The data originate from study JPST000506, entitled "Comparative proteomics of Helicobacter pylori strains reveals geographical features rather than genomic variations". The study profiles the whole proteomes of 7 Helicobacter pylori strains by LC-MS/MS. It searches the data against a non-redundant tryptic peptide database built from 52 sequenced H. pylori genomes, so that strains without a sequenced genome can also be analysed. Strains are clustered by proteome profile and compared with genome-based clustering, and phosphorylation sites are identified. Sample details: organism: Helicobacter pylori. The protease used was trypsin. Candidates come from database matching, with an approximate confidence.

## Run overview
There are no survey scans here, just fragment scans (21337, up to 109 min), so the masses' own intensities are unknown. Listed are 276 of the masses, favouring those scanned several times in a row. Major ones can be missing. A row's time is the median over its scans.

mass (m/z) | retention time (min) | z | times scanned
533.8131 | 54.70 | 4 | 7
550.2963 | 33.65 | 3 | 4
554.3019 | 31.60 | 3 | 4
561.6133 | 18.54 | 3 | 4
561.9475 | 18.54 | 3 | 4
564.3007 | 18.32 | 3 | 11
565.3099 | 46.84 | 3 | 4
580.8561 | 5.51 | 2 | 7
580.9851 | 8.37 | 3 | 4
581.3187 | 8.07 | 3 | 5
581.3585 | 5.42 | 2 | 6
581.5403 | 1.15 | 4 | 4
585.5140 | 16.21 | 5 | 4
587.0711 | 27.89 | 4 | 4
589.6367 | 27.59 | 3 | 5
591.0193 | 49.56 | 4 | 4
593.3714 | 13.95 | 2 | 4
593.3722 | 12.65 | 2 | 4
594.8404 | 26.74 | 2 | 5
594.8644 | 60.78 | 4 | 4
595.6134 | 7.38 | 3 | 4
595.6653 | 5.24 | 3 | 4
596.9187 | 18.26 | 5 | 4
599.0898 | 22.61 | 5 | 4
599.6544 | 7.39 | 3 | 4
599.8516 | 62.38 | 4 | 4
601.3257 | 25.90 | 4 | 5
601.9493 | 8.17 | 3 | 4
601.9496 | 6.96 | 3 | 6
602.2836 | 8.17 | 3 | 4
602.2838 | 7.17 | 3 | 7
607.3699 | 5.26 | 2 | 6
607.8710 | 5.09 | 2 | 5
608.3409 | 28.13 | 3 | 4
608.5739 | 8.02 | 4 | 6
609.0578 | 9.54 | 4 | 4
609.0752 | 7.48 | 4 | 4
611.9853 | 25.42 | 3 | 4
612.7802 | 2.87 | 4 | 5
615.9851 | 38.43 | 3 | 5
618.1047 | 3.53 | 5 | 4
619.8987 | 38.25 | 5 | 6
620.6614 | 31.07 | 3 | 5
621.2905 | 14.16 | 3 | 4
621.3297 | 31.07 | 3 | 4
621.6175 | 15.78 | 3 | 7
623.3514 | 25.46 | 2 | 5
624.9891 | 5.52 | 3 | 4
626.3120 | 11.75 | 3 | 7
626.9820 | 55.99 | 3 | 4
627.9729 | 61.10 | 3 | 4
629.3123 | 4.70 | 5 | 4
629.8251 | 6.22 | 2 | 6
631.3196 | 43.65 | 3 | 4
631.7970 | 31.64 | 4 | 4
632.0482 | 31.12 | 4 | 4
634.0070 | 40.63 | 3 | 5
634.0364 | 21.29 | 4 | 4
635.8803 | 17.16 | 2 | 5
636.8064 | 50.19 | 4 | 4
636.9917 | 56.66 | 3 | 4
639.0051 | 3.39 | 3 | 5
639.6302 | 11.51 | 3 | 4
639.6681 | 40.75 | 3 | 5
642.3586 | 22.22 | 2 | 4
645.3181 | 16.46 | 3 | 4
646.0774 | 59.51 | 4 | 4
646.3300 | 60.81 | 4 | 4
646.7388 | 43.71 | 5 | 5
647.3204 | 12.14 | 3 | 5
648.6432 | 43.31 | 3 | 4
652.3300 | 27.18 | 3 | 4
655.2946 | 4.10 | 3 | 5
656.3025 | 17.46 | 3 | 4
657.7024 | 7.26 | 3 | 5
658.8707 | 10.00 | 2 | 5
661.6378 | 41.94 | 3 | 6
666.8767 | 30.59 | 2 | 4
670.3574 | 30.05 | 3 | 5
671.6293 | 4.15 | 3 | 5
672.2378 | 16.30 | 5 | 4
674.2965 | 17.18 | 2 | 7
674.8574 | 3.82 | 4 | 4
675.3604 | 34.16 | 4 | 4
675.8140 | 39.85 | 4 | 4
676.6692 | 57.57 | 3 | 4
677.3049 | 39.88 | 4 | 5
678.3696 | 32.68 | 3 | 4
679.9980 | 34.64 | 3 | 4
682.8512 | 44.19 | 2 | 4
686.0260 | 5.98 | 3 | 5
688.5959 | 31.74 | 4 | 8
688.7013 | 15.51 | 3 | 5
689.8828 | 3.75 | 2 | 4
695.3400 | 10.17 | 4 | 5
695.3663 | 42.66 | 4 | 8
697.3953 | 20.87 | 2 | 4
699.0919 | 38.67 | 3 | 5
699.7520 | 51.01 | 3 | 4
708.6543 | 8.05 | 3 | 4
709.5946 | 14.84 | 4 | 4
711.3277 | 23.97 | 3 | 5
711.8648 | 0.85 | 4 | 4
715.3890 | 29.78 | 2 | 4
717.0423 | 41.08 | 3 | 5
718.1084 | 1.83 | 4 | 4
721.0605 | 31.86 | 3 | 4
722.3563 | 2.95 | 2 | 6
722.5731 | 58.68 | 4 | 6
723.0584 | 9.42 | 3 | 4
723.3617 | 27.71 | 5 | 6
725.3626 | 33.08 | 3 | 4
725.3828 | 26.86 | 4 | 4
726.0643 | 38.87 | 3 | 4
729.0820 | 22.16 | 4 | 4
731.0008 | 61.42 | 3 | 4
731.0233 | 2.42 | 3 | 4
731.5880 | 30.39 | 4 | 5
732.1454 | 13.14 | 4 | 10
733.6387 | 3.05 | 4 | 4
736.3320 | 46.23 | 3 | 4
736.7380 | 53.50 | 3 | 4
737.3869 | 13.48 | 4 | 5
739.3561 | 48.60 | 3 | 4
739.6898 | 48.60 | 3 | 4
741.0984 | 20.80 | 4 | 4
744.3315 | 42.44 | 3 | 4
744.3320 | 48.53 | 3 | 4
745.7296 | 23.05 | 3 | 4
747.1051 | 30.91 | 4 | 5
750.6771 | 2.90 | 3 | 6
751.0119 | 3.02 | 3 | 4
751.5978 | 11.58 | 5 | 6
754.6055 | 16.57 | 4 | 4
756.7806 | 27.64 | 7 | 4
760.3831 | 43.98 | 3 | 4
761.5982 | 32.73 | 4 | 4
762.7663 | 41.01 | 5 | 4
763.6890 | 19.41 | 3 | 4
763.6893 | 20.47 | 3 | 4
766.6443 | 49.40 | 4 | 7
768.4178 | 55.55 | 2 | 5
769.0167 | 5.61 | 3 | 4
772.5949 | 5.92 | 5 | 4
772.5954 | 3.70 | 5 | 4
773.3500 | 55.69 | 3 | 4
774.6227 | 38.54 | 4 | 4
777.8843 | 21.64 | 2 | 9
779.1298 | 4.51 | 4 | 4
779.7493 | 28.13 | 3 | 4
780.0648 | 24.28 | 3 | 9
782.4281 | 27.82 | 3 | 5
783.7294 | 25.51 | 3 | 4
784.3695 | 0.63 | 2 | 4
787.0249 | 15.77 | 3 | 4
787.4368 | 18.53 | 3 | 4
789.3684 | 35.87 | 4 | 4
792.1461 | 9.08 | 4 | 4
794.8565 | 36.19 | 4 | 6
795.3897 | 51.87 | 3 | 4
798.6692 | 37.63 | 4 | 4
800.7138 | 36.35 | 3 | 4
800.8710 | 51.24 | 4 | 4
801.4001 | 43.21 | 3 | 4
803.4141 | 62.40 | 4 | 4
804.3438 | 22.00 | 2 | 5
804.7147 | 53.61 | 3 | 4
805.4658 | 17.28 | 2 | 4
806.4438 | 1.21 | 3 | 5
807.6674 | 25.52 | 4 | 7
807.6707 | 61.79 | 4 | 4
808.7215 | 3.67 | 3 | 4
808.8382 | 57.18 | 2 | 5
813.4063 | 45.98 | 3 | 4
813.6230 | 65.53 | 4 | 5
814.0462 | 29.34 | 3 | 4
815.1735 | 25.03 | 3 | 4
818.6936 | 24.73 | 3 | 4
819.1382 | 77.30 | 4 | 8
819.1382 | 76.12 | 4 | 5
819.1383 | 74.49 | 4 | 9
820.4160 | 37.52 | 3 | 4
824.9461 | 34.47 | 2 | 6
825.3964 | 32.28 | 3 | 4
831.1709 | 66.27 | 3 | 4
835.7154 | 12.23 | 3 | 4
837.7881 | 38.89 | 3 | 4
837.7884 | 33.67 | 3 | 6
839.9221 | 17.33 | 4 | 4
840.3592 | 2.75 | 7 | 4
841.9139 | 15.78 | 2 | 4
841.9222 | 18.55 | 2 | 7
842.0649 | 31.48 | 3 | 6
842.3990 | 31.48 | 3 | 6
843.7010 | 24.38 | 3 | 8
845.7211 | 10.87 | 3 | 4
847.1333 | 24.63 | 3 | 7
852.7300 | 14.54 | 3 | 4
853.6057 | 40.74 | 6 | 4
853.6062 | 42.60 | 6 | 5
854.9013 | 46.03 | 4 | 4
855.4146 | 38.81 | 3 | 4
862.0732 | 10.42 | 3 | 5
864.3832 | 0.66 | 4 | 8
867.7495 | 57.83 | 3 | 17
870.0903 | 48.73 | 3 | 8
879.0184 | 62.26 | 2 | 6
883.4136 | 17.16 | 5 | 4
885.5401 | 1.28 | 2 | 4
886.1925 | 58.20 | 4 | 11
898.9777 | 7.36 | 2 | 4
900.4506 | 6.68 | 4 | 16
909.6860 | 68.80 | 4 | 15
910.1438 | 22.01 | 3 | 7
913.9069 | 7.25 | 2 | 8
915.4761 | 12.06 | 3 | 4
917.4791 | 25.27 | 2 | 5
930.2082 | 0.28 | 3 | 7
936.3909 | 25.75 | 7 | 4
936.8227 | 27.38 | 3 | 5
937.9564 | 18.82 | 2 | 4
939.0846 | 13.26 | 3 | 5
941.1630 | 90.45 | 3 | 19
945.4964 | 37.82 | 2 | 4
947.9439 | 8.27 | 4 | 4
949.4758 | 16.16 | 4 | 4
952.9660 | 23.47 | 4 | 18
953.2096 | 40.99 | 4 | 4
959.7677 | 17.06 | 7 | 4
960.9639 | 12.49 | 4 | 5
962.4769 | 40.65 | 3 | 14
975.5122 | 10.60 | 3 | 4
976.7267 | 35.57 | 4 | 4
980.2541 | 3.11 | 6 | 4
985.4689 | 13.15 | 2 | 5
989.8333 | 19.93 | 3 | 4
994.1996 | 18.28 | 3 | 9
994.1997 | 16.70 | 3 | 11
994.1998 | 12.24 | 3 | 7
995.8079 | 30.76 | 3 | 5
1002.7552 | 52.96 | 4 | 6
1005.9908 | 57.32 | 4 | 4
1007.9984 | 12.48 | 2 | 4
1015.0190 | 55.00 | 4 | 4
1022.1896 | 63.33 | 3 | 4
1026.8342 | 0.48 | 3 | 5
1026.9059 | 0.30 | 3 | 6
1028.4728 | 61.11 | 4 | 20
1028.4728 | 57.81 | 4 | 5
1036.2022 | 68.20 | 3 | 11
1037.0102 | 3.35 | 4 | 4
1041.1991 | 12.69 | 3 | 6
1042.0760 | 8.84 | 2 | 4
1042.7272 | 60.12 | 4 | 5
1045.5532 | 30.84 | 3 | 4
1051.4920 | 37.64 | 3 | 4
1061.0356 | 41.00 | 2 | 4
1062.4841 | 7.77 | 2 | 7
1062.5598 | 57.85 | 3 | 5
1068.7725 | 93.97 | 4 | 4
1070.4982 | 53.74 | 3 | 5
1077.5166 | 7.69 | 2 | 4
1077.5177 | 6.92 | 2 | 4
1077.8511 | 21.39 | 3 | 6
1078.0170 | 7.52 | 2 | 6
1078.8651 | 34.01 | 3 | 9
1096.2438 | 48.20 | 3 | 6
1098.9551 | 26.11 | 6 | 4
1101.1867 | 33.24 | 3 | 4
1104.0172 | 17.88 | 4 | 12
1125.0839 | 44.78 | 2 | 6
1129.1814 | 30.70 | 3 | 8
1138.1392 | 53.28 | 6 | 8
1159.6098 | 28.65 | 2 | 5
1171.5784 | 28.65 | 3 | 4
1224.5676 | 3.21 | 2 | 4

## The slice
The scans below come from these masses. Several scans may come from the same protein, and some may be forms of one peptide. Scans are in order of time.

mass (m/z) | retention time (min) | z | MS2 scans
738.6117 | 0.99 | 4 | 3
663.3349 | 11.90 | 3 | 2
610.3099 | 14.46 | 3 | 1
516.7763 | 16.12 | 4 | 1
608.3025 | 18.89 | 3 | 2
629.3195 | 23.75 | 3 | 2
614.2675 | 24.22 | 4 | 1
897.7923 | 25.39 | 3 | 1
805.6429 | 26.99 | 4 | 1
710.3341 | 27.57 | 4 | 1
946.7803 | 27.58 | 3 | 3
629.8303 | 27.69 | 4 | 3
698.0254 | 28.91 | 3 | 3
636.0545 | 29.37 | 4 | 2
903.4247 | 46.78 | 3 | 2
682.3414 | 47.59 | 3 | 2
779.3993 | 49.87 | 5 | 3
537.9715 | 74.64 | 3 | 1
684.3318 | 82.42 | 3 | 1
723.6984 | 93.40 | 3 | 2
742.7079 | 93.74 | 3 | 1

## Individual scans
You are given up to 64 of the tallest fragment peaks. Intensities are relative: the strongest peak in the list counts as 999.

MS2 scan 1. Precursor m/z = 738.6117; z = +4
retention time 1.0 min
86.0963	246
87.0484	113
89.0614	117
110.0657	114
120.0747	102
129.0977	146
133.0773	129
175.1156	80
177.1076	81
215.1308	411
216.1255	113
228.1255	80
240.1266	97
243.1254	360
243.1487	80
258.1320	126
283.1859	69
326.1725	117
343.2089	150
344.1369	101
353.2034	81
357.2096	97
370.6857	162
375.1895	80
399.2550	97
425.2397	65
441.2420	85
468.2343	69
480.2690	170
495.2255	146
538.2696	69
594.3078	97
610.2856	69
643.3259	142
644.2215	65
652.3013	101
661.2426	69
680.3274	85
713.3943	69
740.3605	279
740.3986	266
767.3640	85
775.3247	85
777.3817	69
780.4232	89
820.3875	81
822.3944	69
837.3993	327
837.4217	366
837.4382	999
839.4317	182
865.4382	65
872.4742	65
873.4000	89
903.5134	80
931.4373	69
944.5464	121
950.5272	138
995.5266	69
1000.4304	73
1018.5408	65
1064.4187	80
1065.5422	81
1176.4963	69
Peak assignments: 86.10 L/I immonium | 175.12 y1 | 343.21 y3 | 480.27 y4 | 643.33 y5 | 740.40 y6 | 837.44 y7 | 950.53 y8
Top hit: LEIGSLVEDDFHNFSALNLPPYHPAR, probability 90%
Source protein: Phenylalanine--tRNA ligase alpha subunit (pheS, P56146)

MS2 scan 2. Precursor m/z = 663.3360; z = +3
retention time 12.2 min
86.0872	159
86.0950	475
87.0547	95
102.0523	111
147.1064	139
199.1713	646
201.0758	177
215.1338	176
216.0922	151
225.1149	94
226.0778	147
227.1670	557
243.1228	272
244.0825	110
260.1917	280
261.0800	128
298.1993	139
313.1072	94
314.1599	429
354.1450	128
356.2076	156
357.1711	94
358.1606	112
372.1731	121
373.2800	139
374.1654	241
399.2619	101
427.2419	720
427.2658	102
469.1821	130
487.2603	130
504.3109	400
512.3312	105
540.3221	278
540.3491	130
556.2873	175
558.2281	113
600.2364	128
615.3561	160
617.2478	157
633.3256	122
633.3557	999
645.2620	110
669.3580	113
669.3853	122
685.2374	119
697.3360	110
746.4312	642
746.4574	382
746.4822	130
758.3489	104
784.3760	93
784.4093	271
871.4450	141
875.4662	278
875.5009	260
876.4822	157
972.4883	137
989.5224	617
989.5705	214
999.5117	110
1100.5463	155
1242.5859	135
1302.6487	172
Peak assignments: 86.10 L/I immonium | 87.05 N immonium | 260.19 y2 | 358.16 int(IED) | 373.28 y3 | 487.26 int(IEML) | 540.35 b5 | 615.36 y5-H2O | 633.36 y5 | 669.39 b6 | 746.46 y6 | 784.41 b7 | 871.45 b8 | 875.50 y7 | 972.49 y8-NH3 | 989.52 y8 | 999.51 b9 | 1100.55 y9-NH3 | 1242.59 b11 | 1302.65 y11-NH3
Top hit: ILAEIEDSQNEIEMLLK, probability 99%
Source protein: Uncharacterized protein (AA977_06795, A0A1A9HDQ3)

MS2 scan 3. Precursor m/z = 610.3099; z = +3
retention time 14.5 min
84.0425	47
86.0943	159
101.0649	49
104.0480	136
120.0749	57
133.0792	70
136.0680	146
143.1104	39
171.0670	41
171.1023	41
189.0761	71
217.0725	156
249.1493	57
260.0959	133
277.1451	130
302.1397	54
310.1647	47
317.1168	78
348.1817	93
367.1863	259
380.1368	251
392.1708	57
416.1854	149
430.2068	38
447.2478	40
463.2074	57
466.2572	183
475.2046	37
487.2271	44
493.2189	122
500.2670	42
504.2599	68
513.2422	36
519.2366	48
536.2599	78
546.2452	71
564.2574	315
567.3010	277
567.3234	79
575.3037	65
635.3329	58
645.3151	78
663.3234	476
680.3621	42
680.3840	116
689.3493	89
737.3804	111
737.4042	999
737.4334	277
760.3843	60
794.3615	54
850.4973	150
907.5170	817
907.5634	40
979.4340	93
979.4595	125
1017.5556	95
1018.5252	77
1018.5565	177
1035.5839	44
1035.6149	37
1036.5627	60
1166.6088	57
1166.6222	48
Peak assignments: 84.04 Q-NH3 immonium | 86.09 L/I immonium | 380.14 b3 | 430.21 int(AVMQ) | 466.26 y4 | 493.22 b4 | 546.25 b5-H2O | 564.26 b5 | 567.32 y5 | 575.30 y11-NH3++ | 635.33 a6 | 645.32 b6-H2O | 663.32 b6 | 680.38 y6 | 737.43 y7 | 794.36 b7 | 850.50 y8 | 907.52 y9 | 979.46 b9 | 1017.56 y10-H2O | 1018.56 y10-NH3 | 1035.58 y10 | 1166.62 y11
Top hit: TDYLAVMQGLGLTVGYK, probability 99%
Source protein: Outer membrane protein (AM496_06810, A0ABD4B4A8)

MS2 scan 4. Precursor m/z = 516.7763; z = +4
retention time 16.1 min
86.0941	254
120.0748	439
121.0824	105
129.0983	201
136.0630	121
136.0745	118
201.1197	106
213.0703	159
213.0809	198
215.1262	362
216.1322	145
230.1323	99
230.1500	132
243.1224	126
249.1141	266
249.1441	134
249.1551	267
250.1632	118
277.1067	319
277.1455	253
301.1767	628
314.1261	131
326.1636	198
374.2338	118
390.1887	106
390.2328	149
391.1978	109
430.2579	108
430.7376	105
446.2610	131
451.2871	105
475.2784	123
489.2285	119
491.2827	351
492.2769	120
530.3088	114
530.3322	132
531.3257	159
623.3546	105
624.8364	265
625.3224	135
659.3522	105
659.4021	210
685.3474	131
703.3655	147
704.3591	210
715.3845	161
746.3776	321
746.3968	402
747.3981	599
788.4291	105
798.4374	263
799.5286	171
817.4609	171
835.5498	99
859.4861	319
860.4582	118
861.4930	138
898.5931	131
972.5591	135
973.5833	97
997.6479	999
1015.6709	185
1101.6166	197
Peak assignments: 86.09 L/I immonium | 136.07 Y immonium | 249.16 a2 | 390.23 b3 | 491.28 b4 | 530.33 y5 | 624.84 y11++ | 685.35 b6-H2O | 703.37 b6 | 746.40 y7 | 798.44 b7-H2O | 859.49 y8 | 972.56 y9 | 1101.62 y10
Top hit: YILTPDIFEILSETKPGK, probability 99%
Source protein: UTP--glucose-1-phosphate uridylyltransferase (galU, A0A0K9MLR4)

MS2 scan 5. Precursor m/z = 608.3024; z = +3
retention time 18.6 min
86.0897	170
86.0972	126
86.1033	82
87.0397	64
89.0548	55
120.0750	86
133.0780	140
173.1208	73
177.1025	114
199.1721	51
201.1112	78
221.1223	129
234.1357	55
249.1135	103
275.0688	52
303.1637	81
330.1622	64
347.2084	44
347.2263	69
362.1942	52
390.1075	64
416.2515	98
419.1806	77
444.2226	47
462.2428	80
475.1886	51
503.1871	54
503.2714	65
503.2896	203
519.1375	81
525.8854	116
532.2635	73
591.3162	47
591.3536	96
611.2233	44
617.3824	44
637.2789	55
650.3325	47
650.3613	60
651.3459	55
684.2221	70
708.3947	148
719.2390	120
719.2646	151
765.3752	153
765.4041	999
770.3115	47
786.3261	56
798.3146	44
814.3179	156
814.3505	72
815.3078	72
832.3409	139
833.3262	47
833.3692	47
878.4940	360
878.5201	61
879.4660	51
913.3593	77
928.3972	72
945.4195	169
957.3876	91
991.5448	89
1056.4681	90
Peak assignments: 86.10 L/I immonium | 330.16 b3 | 347.23 y3 | 462.24 y4 | 503.19 int(NC(cam)DI) | 591.32 y5-H2O | 708.39 y6 | 719.26 b6 | 765.40 y7 | 814.35 b7-H2O | 815.31 b7-NH3 | 832.34 b7 | 878.49 y8 | 928.40 b8-NH3 | 945.42 b8
Top hit: SLENC(cam)DIILGVFDLSK, probability 45% / SLENC(cam)DLILGVFDLSK, probability 45%
Source protein: tRNA modification GTPase MnmE (mnmE, O25991)

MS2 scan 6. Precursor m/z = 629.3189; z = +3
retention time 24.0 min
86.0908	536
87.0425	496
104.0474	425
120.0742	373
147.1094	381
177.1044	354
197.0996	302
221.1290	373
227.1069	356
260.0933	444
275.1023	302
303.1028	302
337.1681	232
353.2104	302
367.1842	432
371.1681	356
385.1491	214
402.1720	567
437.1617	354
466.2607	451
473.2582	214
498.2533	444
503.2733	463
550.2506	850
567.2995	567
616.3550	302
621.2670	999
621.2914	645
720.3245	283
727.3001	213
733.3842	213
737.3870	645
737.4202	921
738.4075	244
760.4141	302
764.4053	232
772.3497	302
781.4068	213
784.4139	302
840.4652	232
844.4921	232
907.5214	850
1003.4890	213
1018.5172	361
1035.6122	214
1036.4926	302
Peak assignments: 437.16 b3 | 466.26 y4 | 550.25 b4 | 621.29 b5 | 737.42 y7 | 907.52 y9 | 1036.49 b9
Top hit: (cam)-TDYLAVMQGLGLTVGYK, probability 40%
Source protein: Outer membrane protein (AM496_06810, A0ABD4B4A8), if the peptide is right

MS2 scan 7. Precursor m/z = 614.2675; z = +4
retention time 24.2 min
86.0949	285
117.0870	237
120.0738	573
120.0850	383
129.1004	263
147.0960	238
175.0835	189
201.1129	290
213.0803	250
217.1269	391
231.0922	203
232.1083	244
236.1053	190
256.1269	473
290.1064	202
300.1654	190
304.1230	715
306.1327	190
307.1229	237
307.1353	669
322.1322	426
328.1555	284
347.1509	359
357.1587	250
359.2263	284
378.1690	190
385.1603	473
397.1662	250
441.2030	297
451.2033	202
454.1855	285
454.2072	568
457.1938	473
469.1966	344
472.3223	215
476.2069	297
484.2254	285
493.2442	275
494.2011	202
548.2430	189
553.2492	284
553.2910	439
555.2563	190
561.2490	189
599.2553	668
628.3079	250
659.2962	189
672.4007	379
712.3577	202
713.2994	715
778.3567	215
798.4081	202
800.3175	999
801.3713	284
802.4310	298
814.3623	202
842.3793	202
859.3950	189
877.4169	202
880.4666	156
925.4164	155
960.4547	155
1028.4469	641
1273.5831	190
Peak assignments: 86.09 L/I immonium | 129.10 y1-H2O | 304.12 b3-H2O | 307.14 y2 | 322.13 b3 | 357.16 y5++ | 451.20 b4-H2O | 454.21 y3 | 469.20 b4 | 548.24 b5-H2O | 553.29 y4 | 555.26 y9-H2O++ | 713.30 y5 | 814.36 b7 | 925.42 b8-H2O | 1028.45 y8
Top hit: SSFFPFTEPSAEVDISC(cam)VFC(cam)K, probability 90%
Source protein: Phenylalanine--tRNA ligase alpha subunit (pheS, P56146)

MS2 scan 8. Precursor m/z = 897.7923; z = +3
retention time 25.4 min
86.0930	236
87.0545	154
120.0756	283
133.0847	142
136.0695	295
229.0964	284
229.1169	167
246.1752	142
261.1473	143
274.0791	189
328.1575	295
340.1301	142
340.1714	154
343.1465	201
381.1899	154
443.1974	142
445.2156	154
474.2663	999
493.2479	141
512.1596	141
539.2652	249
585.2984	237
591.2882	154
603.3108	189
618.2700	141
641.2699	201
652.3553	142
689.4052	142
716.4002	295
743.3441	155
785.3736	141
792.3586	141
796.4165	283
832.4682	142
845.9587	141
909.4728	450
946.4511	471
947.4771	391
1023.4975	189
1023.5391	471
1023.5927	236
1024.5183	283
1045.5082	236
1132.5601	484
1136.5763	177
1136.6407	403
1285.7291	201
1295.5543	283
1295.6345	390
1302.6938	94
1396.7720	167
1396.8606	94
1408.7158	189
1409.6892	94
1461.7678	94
Peak assignments: 87.05 a1 | 474.27 y4 | 585.30 y5-H2O | 603.31 y5 | 716.40 y6 | 946.45 y8 | 1023.54 b9 | 1045.51 y9 | 1132.56 y10 | 1136.64 b10 | 1295.63 y11 | 1396.77 b12 | 1408.72 y12
Top hit: NIEKPVLDNIFLYSVDDLEPMVK, probability 90%
Source protein: Glutamyl-tRNA reductase (hemA, A0AAD1DCE6)

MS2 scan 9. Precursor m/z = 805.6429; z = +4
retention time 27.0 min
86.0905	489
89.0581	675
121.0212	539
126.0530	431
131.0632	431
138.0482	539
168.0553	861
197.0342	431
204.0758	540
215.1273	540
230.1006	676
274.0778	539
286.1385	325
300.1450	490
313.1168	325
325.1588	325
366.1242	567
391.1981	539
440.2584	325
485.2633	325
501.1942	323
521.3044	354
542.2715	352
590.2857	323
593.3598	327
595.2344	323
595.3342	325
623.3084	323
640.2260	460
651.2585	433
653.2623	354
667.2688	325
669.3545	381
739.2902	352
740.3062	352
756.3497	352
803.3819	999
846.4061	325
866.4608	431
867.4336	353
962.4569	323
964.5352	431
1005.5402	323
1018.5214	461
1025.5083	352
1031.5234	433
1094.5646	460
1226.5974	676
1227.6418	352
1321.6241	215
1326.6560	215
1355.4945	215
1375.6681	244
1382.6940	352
Peak assignments: -
Top hit: no peptide assigned

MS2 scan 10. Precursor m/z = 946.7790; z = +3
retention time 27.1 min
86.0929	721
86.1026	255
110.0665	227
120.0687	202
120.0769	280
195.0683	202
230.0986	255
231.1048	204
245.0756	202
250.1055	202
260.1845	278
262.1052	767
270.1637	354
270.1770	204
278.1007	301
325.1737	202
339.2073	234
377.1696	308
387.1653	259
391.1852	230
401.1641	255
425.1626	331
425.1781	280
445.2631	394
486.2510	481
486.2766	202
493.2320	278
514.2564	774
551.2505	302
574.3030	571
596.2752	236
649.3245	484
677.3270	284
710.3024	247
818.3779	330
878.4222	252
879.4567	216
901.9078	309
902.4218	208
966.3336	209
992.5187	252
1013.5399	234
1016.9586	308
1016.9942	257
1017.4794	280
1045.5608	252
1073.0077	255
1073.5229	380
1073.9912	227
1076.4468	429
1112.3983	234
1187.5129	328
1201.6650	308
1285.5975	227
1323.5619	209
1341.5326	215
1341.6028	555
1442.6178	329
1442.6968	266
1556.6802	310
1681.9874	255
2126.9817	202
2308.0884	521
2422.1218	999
Peak assignments: 270.18 b3 | 425.18 int(FNY) | 514.26 b5-NH3 | 677.33 b6-NH3 | 818.38 y7 | 901.91 y15++ | 1073.01 y18++ | 1187.51 y10-NH3 | 1323.56 y11-H2O | 1341.60 y11 | 1442.62 y12 | 1556.68 y13 | 2126.98 y18-H2O | 2308.09 y19 | 2422.12 y20
Top hit: VGIFNYITQFVNTHQEEEDENALK, probability 90%
Source protein: a variant or close relative of L-glutamate gamma-semialdehyde dehydrogenase (A0A6F8ESG6)

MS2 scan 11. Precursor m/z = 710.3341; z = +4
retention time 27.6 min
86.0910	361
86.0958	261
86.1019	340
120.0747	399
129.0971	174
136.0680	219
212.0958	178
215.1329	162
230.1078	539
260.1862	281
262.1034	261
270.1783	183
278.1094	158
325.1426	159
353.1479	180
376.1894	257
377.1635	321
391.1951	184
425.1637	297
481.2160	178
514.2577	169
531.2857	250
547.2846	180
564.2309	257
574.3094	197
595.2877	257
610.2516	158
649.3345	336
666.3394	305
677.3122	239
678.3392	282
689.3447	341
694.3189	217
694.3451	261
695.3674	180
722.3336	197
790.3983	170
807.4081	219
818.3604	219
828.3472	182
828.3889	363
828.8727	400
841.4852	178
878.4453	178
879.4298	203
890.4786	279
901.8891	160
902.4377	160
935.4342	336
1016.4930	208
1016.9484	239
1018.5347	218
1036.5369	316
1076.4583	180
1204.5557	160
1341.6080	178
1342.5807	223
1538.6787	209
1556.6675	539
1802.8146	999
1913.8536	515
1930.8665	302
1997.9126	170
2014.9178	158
The same neutral mass as scan 10, in a different charge state and at about the same time. The peaks in common include scan 10's b3, y11, y13 and y15++.
Peak assignments: 86.10 L/I immonium | 270.18 b3 | 391.20 int(NYI) | 514.26 b5-NH3 | 531.29 b5 | 574.31 y5 | 677.31 b6-NH3 | 689.34 y6 | 694.35 b6 | 790.40 b7-NH3 | 828.39 y14++ | 890.48 b8-H2O | 901.89 y15++ | 1018.53 b9-H2O | 1036.54 b9 | 1076.46 y9 | 1204.56 y10 | 1341.61 y11 | 1538.68 y13-H2O | 1556.67 y13 | 1802.81 y15 | 1913.85 y16-NH3 | 1930.87 y16 | 2014.92 y17-NH3
Top hit: VGIFNYITQFVNTHQEEEDENALK, probability 99%
Source protein: a variant or close relative of L-glutamate gamma-semialdehyde dehydrogenase (A0A6F8ESG6)

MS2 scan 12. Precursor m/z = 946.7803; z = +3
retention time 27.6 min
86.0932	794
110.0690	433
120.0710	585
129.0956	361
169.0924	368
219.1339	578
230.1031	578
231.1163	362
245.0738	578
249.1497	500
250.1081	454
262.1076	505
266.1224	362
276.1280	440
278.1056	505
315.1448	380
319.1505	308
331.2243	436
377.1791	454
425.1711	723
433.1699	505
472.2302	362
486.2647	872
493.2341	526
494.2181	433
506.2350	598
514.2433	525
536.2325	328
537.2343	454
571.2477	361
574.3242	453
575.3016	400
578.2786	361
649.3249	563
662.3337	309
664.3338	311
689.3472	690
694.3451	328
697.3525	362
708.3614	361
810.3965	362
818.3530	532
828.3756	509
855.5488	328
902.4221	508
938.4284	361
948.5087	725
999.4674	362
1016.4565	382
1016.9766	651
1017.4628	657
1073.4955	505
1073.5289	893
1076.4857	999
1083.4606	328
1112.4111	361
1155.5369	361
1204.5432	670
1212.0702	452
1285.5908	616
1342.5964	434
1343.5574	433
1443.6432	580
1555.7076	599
The same neutral mass as scan 11, in a different charge state and at about the same time. The peaks in common include scan 11's b6, y6, y10 and y14++.
Peak assignments: 110.07 H immonium | 574.32 y5 | 689.35 y6 | 694.35 b6 | 828.38 y14++ | 1016.46 y17++ | 1076.49 y9 | 1204.54 y10
Top hit: VGIFNYITQFVNTHQEEEDENALK, probability 90%
Source protein: a variant or close relative of L-glutamate gamma-semialdehyde dehydrogenase (A0A6F8ESG6)

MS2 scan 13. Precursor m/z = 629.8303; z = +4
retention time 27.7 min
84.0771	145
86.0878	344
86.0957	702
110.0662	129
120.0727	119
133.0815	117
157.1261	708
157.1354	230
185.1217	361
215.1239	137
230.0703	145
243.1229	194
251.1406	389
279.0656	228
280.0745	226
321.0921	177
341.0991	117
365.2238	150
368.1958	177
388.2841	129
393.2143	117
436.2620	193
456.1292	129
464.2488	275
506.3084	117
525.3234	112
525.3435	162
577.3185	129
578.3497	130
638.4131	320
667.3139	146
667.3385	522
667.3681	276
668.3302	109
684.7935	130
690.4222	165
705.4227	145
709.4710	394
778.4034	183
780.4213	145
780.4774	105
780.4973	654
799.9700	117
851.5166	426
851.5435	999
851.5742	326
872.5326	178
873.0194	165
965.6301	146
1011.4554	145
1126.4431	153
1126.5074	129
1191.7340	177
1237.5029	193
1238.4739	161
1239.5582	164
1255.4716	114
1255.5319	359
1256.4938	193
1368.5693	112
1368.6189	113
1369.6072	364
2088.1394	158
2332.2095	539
Peak assignments: 86.10 L/I immonium | 157.14 a2 | 388.28 y3 | 525.34 y4 | 709.47 y6 | 780.50 y7 | 851.54 y8 | 872.53 y16++ | 2088.14 y19 | 2332.21 y21
Top hit: ALEDNDDPNRIADLIAAALHLKK, probability 90%
Source protein: Lon protease (lon, A0A6F8EKQ1)

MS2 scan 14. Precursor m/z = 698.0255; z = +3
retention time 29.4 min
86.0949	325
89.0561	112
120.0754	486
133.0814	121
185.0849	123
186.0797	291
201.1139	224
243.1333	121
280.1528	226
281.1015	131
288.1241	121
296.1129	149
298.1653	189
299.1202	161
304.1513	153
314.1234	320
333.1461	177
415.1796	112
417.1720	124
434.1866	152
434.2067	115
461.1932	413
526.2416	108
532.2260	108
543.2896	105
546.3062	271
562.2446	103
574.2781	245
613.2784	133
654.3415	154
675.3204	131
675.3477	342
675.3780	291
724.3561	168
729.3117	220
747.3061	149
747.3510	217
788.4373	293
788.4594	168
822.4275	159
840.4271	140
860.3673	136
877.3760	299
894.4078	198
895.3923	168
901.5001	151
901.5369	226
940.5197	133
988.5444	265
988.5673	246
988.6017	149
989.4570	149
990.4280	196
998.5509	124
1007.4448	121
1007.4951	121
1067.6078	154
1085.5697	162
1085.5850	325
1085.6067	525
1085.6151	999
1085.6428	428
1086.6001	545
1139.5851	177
Peak assignments: 86.09 L/I immonium | 417.17 b4-NH3 | 434.21 b4 | 675.38 y6 | 729.31 b7-H2O | 747.35 b7 | 788.46 y7 | 877.38 b8-NH3 | 894.41 b8 | 901.54 y8 | 988.57 y9 | 989.46 b9-H2O | 1007.50 b9 | 1067.61 y10-H2O | 1085.62 y10
Top hit: ANFTPSEFIPSLLENSVVK, probability 90%
Source protein: YhdP central domain-containing protein (DD751_03510, A0A496H5P5)

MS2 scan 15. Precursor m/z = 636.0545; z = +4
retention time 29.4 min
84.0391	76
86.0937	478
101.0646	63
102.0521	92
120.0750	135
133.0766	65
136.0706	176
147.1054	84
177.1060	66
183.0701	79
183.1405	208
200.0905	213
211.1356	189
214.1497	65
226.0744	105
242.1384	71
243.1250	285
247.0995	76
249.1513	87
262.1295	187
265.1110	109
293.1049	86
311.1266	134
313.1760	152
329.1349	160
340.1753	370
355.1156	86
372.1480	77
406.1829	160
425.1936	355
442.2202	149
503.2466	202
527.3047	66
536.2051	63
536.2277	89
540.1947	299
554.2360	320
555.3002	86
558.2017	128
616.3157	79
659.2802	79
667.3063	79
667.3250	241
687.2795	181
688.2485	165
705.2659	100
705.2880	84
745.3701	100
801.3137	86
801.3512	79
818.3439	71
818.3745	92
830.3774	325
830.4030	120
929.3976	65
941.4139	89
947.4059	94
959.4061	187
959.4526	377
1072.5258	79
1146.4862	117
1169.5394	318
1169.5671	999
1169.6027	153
Peak assignments: 86.09 L/I immonium | 503.25 int(PIEY) | 536.23 y4-H2O | 540.19 b5-H2O | 554.24 y4 | 667.33 y5 | 687.28 b6-H2O | 688.25 b6-NH3 | 705.29 b6 | 801.35 b7-NH3 | 818.37 b7 | 830.40 y6 | 929.40 b8-H2O | 941.41 y7-H2O | 947.41 b8 | 959.45 y7 | 1072.53 y8 | 1146.49 b10 | 1169.57 y9
Top hit: ENEQGFLEAQIIPIEYLEYDK, probability 99%
Source protein: Lon protease (lon, A0A6F8EKQ1)

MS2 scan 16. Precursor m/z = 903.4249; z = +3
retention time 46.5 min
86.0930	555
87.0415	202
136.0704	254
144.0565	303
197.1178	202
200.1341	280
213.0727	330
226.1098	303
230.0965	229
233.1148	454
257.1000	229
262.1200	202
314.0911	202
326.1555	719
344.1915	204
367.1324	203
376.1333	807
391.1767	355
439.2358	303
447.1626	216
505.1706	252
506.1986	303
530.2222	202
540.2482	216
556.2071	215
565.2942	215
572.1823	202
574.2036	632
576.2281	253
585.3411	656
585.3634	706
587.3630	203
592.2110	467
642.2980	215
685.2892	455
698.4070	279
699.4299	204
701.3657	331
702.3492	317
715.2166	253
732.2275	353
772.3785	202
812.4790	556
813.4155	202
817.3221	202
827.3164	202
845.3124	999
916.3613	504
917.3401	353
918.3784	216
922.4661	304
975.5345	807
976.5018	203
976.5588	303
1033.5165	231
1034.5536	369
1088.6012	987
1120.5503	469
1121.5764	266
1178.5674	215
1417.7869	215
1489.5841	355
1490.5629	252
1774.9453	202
Peak assignments: 86.09 L/I immonium | 230.10 a2 | 585.36 y5 | 685.29 int(PNC(cam)EAI) | 715.22 b6-NH3 | 732.23 b6 | 812.48 y7 | 817.32 a7 | 827.32 b7-H2O | 845.31 b7 | 916.36 b8 | 975.53 y8 | 1417.79 y12 | 1489.58 b13-H2O | 1490.56 b13-NH3 | 1774.95 y15-H2O
Top hit: C(cam)PNC(cam)EAIAPYDESLLYNLPDLLK, probability 90%
Source protein: Phosphoethanolamine transferase EptA (eptA, O24867)

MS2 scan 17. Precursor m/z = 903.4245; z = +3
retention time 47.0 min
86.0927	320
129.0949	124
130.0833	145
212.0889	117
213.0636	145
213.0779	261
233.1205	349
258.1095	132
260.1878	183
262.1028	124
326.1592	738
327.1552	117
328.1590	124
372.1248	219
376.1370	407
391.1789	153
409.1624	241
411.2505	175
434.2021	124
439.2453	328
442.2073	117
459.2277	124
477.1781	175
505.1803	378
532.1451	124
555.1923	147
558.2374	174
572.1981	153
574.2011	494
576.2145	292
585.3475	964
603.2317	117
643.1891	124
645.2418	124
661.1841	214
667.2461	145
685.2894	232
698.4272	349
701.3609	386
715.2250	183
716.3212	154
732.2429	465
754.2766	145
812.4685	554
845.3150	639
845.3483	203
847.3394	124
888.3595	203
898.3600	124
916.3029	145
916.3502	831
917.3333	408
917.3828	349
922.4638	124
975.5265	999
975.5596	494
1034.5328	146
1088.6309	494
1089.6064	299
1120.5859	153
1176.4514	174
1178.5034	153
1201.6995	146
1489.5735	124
Same precursor as scan 16. Recurring here: that scan's b6, b7, b8 and y7.
Peak assignments: 86.09 L/I immonium | 130.08 y1-NH3 | 372.12 b3 | 585.35 y5 | 643.19 b5-H2O | 685.29 int(PNC(cam)EAI) | 698.43 y6 | 715.23 b6-NH3 | 732.24 b6 | 812.47 y7 | 845.32 b7 | 888.36 a8 | 898.36 b8-H2O | 916.35 b8 | 975.56 y8 | 1088.63 y9 | 1176.45 b10 | 1201.70 y10 | 1489.57 b13-H2O
Top hit: C(cam)PNC(cam)EAIAPYDESLLYNLPDLLK, probability 90%
Source protein: Phosphoethanolamine transferase EptA (eptA, O24867)

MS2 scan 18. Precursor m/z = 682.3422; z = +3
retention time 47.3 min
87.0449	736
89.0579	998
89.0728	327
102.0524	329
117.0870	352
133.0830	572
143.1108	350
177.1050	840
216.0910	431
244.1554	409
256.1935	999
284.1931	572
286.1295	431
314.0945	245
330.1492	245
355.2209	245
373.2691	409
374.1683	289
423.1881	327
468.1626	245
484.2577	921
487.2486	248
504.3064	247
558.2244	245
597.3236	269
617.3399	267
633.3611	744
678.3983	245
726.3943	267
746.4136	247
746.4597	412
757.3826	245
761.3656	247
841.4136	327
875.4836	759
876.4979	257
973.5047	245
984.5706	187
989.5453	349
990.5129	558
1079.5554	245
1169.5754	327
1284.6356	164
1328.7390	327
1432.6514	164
Peak assignments: 244.16 y4-NH3++ | 284.19 b2 | 374.17 int(IEM) | 633.36 y5 | 726.39 b6 | 746.46 y6 | 841.41 b7 | 875.48 y7 | 989.55 y8
Top hit: (cam)-ILAEIEDSQNEIEMLLK, probability 30%
Source protein: Uncharacterized protein (AA977_06795, A0A1A9HDQ3), if the peptide is right

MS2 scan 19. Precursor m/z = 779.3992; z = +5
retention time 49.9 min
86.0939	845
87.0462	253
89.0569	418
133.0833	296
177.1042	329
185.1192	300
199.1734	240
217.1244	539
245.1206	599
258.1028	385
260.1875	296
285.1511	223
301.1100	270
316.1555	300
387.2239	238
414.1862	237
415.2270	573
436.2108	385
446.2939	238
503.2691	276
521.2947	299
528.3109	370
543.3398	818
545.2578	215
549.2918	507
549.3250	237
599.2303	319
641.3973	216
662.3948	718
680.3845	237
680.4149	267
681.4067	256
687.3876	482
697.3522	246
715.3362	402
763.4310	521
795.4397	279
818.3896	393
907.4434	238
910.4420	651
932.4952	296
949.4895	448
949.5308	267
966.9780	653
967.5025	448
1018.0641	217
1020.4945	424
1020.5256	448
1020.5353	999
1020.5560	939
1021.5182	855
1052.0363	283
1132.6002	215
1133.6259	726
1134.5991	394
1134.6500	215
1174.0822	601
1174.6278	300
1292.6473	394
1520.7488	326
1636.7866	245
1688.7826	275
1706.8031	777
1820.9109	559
Peak assignments: 86.09 L/I immonium | 301.11 int(GNE) | 446.29 y4 | 543.34 y5 | 549.33 b6 | 641.40 int(PFAVIL) | 662.39 b7 | 680.41 y6 | 763.43 b8 | 795.44 y7 | 818.39 y14++ | 910.44 y16++ | 932.50 y8 | 949.49 b10 | 966.98 y17++ | 1020.56 b11 | 1052.04 y19++ | 1132.60 y10 | 1133.63 b12 | 1174.08 y21++ | 1292.65 y11 | 1520.75 y13 | 1688.78 y15-H2O | 1706.80 y15
Top hit: GLGHAILTGEALIGNEPFAVILADDLC(cam)ISHDHPSVLK, probability 99%
Source protein: UTP--glucose-1-phosphate uridylyltransferase (galU, A0A0K9MLR4)

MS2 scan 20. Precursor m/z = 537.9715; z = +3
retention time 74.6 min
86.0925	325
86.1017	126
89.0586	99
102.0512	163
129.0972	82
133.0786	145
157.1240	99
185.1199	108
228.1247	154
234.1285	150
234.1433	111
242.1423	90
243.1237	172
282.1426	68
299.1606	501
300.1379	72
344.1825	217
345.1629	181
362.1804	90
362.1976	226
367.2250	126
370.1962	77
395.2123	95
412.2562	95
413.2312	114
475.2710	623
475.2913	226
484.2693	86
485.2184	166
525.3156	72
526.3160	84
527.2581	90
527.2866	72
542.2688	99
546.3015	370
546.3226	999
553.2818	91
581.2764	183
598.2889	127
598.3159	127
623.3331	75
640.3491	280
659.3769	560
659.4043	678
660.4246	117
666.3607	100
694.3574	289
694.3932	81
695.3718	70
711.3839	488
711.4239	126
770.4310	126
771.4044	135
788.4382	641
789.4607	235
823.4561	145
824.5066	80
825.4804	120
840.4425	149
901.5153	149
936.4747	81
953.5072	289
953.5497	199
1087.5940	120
Peak assignments: 234.14 y2 | 282.14 b3-NH3 | 362.20 y3 | 412.26 b4 | 475.29 y4 | 546.32 y5 | 623.33 b6-NH3 | 659.40 y6 | 770.43 y7-H2O | 788.44 y7 | 901.52 y8 | 953.51 b9 | 1087.59 y10
Top hit: INALLDALELALQSK, probability 99%
Source protein: Thiamine-phosphate synthase (thiE, A0ABD7CDC2)

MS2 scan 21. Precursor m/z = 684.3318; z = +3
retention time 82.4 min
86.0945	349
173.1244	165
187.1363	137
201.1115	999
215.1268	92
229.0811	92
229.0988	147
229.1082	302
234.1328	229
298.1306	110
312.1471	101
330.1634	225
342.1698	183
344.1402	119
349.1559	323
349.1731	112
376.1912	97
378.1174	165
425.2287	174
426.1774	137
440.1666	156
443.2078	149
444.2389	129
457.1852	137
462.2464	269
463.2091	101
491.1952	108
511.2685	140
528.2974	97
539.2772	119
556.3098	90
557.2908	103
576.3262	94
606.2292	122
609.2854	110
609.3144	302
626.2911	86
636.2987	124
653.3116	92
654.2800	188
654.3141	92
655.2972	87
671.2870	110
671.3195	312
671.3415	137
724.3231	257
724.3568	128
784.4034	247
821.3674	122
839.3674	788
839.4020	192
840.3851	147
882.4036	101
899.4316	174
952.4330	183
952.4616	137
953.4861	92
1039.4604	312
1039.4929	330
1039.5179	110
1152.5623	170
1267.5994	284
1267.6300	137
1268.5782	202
Peak assignments: 86.09 L/I immonium | 330.16 b3 | 349.17 y3 | 444.24 y4-H2O | 539.28 b5-H2O | 557.29 b5 | 609.31 y5 | 654.31 b6-NH3 | 671.34 b6 | 724.36 y6 | 821.37 y7-H2O | 839.37 y7 | 882.40 b8-NH3 | 899.43 b8 | 952.46 y8 | 1039.49 y9 | 1152.56 y10 | 1267.60 y11
Top hit: DITLNNIDLSIDDFLDSK, probability 99%
Source protein: YhdP central domain-containing protein (DD751_03510, A0A496H5P5)

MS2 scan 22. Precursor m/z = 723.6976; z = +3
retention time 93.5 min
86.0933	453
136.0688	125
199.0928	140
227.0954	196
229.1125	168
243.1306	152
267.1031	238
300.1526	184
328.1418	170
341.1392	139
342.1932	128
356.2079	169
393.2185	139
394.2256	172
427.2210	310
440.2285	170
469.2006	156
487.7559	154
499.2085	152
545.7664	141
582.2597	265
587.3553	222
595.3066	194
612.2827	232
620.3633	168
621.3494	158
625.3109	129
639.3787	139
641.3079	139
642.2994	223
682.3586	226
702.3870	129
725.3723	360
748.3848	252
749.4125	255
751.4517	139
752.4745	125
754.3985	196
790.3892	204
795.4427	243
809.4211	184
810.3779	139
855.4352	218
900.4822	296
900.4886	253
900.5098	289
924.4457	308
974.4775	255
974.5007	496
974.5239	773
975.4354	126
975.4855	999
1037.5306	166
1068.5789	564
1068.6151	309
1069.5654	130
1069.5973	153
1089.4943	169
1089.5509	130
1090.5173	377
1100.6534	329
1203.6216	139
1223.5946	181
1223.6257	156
Peak assignments: 86.09 L/I immonium | 341.14 b4 | 393.22 y3 | 487.76 y8++ | 499.21 b6 | 612.28 b7 | 620.36 y5 | 725.37 b8 | 974.50 y8 | 1089.55 y9
Top hit: GDPASALLEILDPEQNIAFR, probability 90%
Source protein: Lon protease (lon, A0A6F8EKQ1)

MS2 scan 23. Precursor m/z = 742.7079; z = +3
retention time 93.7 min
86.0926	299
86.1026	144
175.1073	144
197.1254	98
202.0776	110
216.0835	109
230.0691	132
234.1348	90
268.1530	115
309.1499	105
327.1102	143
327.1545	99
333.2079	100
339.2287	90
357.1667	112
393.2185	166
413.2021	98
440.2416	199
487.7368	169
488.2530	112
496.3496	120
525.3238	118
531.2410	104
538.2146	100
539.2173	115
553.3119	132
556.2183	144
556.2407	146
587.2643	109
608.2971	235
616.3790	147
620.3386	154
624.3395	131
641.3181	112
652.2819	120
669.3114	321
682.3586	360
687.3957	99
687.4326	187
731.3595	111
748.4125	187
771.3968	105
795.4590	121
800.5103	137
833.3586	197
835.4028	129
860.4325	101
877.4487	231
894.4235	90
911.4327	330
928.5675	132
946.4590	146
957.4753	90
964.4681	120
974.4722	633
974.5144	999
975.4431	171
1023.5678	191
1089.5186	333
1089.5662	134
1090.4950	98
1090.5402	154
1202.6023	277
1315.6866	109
Peak assignments: 86.09 L/I immonium | 202.08 a2 | 393.22 y3 | 538.21 b6-H2O | 556.24 b6 | 620.34 y5 | 641.32 a7 | 669.31 b7 | 748.41 y6 | 860.43 y7-NH3 | 877.45 y7 | 911.43 b9 | 957.48 y8-NH3 | 974.51 y8 | 1089.52 y9 | 1202.60 y10 | 1315.69 y11
Top hit: (cam)-GDPASALLEILDPEQNIAFR, probability 35%
Source protein: Lon protease (lon, A0A6F8EKQ1), if the peptide is right

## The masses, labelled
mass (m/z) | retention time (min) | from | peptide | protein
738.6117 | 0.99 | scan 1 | LEIGSLVEDDFHNFSALNLPPYHPAR | pheS
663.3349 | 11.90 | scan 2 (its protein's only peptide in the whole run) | ILAEIEDSQNEIEMLLK | Uncharacterized protein (A0A1A9HDQ3) (rests on one peptide)
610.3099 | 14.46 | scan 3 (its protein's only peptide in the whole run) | TDYLAVMQGLGLTVGYK | Outer membrane protein (A0ABD4B4A8) (rests on one peptide)
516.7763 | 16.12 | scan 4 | YILTPDIFEILSETKPGK | galU
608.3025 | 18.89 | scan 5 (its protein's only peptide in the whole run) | SLENC(cam)DIILGVFDLSK (I or L uncertain) | mnmE (rests on one peptide)
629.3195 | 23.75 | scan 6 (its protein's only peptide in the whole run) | (cam)-TDYLAVMQGLGLTVGYK (only a guess) | Outer membrane protein (A0ABD4B4A8), if the peptide is right (rests on one peptide)
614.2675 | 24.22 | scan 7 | SSFFPFTEPSAEVDISC(cam)VFC(cam)K | pheS
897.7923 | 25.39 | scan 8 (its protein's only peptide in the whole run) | NIEKPVLDNIFLYSVDDLEPMVK | hemA (rests on one peptide)
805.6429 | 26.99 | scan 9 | unknown | -
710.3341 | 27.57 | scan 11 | VGIFNYITQFVNTHQEEEDENALK | a variant or close relative of L-glutamate gamma-semialdehyde dehydrogenase (A0A6F8ESG6)
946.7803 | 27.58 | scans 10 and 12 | VGIFNYITQFVNTHQEEEDENALK | a variant or close relative of L-glutamate gamma-semialdehyde dehydrogenase (A0A6F8ESG6)
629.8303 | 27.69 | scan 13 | ALEDNDDPNRIADLIAAALHLKK | lon
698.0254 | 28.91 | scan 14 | ANFTPSEFIPSLLENSVVK | YhdP central domain-containing protein (A0A496H5P5)
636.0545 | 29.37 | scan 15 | ENEQGFLEAQIIPIEYLEYDK | lon
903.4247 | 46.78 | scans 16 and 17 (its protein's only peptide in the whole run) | C(cam)PNC(cam)EAIAPYDESLLYNLPDLLK | eptA (rests on one peptide)
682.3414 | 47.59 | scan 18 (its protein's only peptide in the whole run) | (cam)-ILAEIEDSQNEIEMLLK (only a guess) | Uncharacterized protein (A0A1A9HDQ3), if the peptide is right (rests on one peptide)
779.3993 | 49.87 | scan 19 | GLGHAILTGEALIGNEPFAVILADDLC(cam)ISHDHPSVLK | galU
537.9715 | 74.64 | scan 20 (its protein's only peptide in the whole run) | INALLDALELALQSK | thiE (rests on one peptide)
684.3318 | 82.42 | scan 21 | DITLNNIDLSIDDFLDSK | YhdP central domain-containing protein (A0A496H5P5)
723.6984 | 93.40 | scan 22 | GDPASALLEILDPEQNIAFR | lon
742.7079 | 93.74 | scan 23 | (cam)-GDPASALLEILDPEQNIAFR (only a guess) | lon, if the peptide is right

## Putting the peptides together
- Scans 1 and 7: 2 peptides of Phenylalanine--tRNA ligase alpha subunit (pheS, P56146). These scans cover residues 119-144 and 238-258 of its 328 residues.
- Scans 4 and 19: 2 peptides of UTP--glucose-1-phosphate uridylyltransferase (galU, A0A0K9MLR4). These scans cover residues 107-143 and 207-224 of its 273 residues.
- Scans 13, 15 and 22: 3 peptides of Lon protease (lon, A0A6F8EKQ1). These scans cover residues 102-122, 153-175 and 445-464 of its 834 residues. Scan 23 may belong here too.
- Scans 14 and 21: 2 peptides of YhdP central domain-containing protein (DD751_03510, A0A496H5P5). These scans cover residues 249-267 and 655-672 of its 979 residues.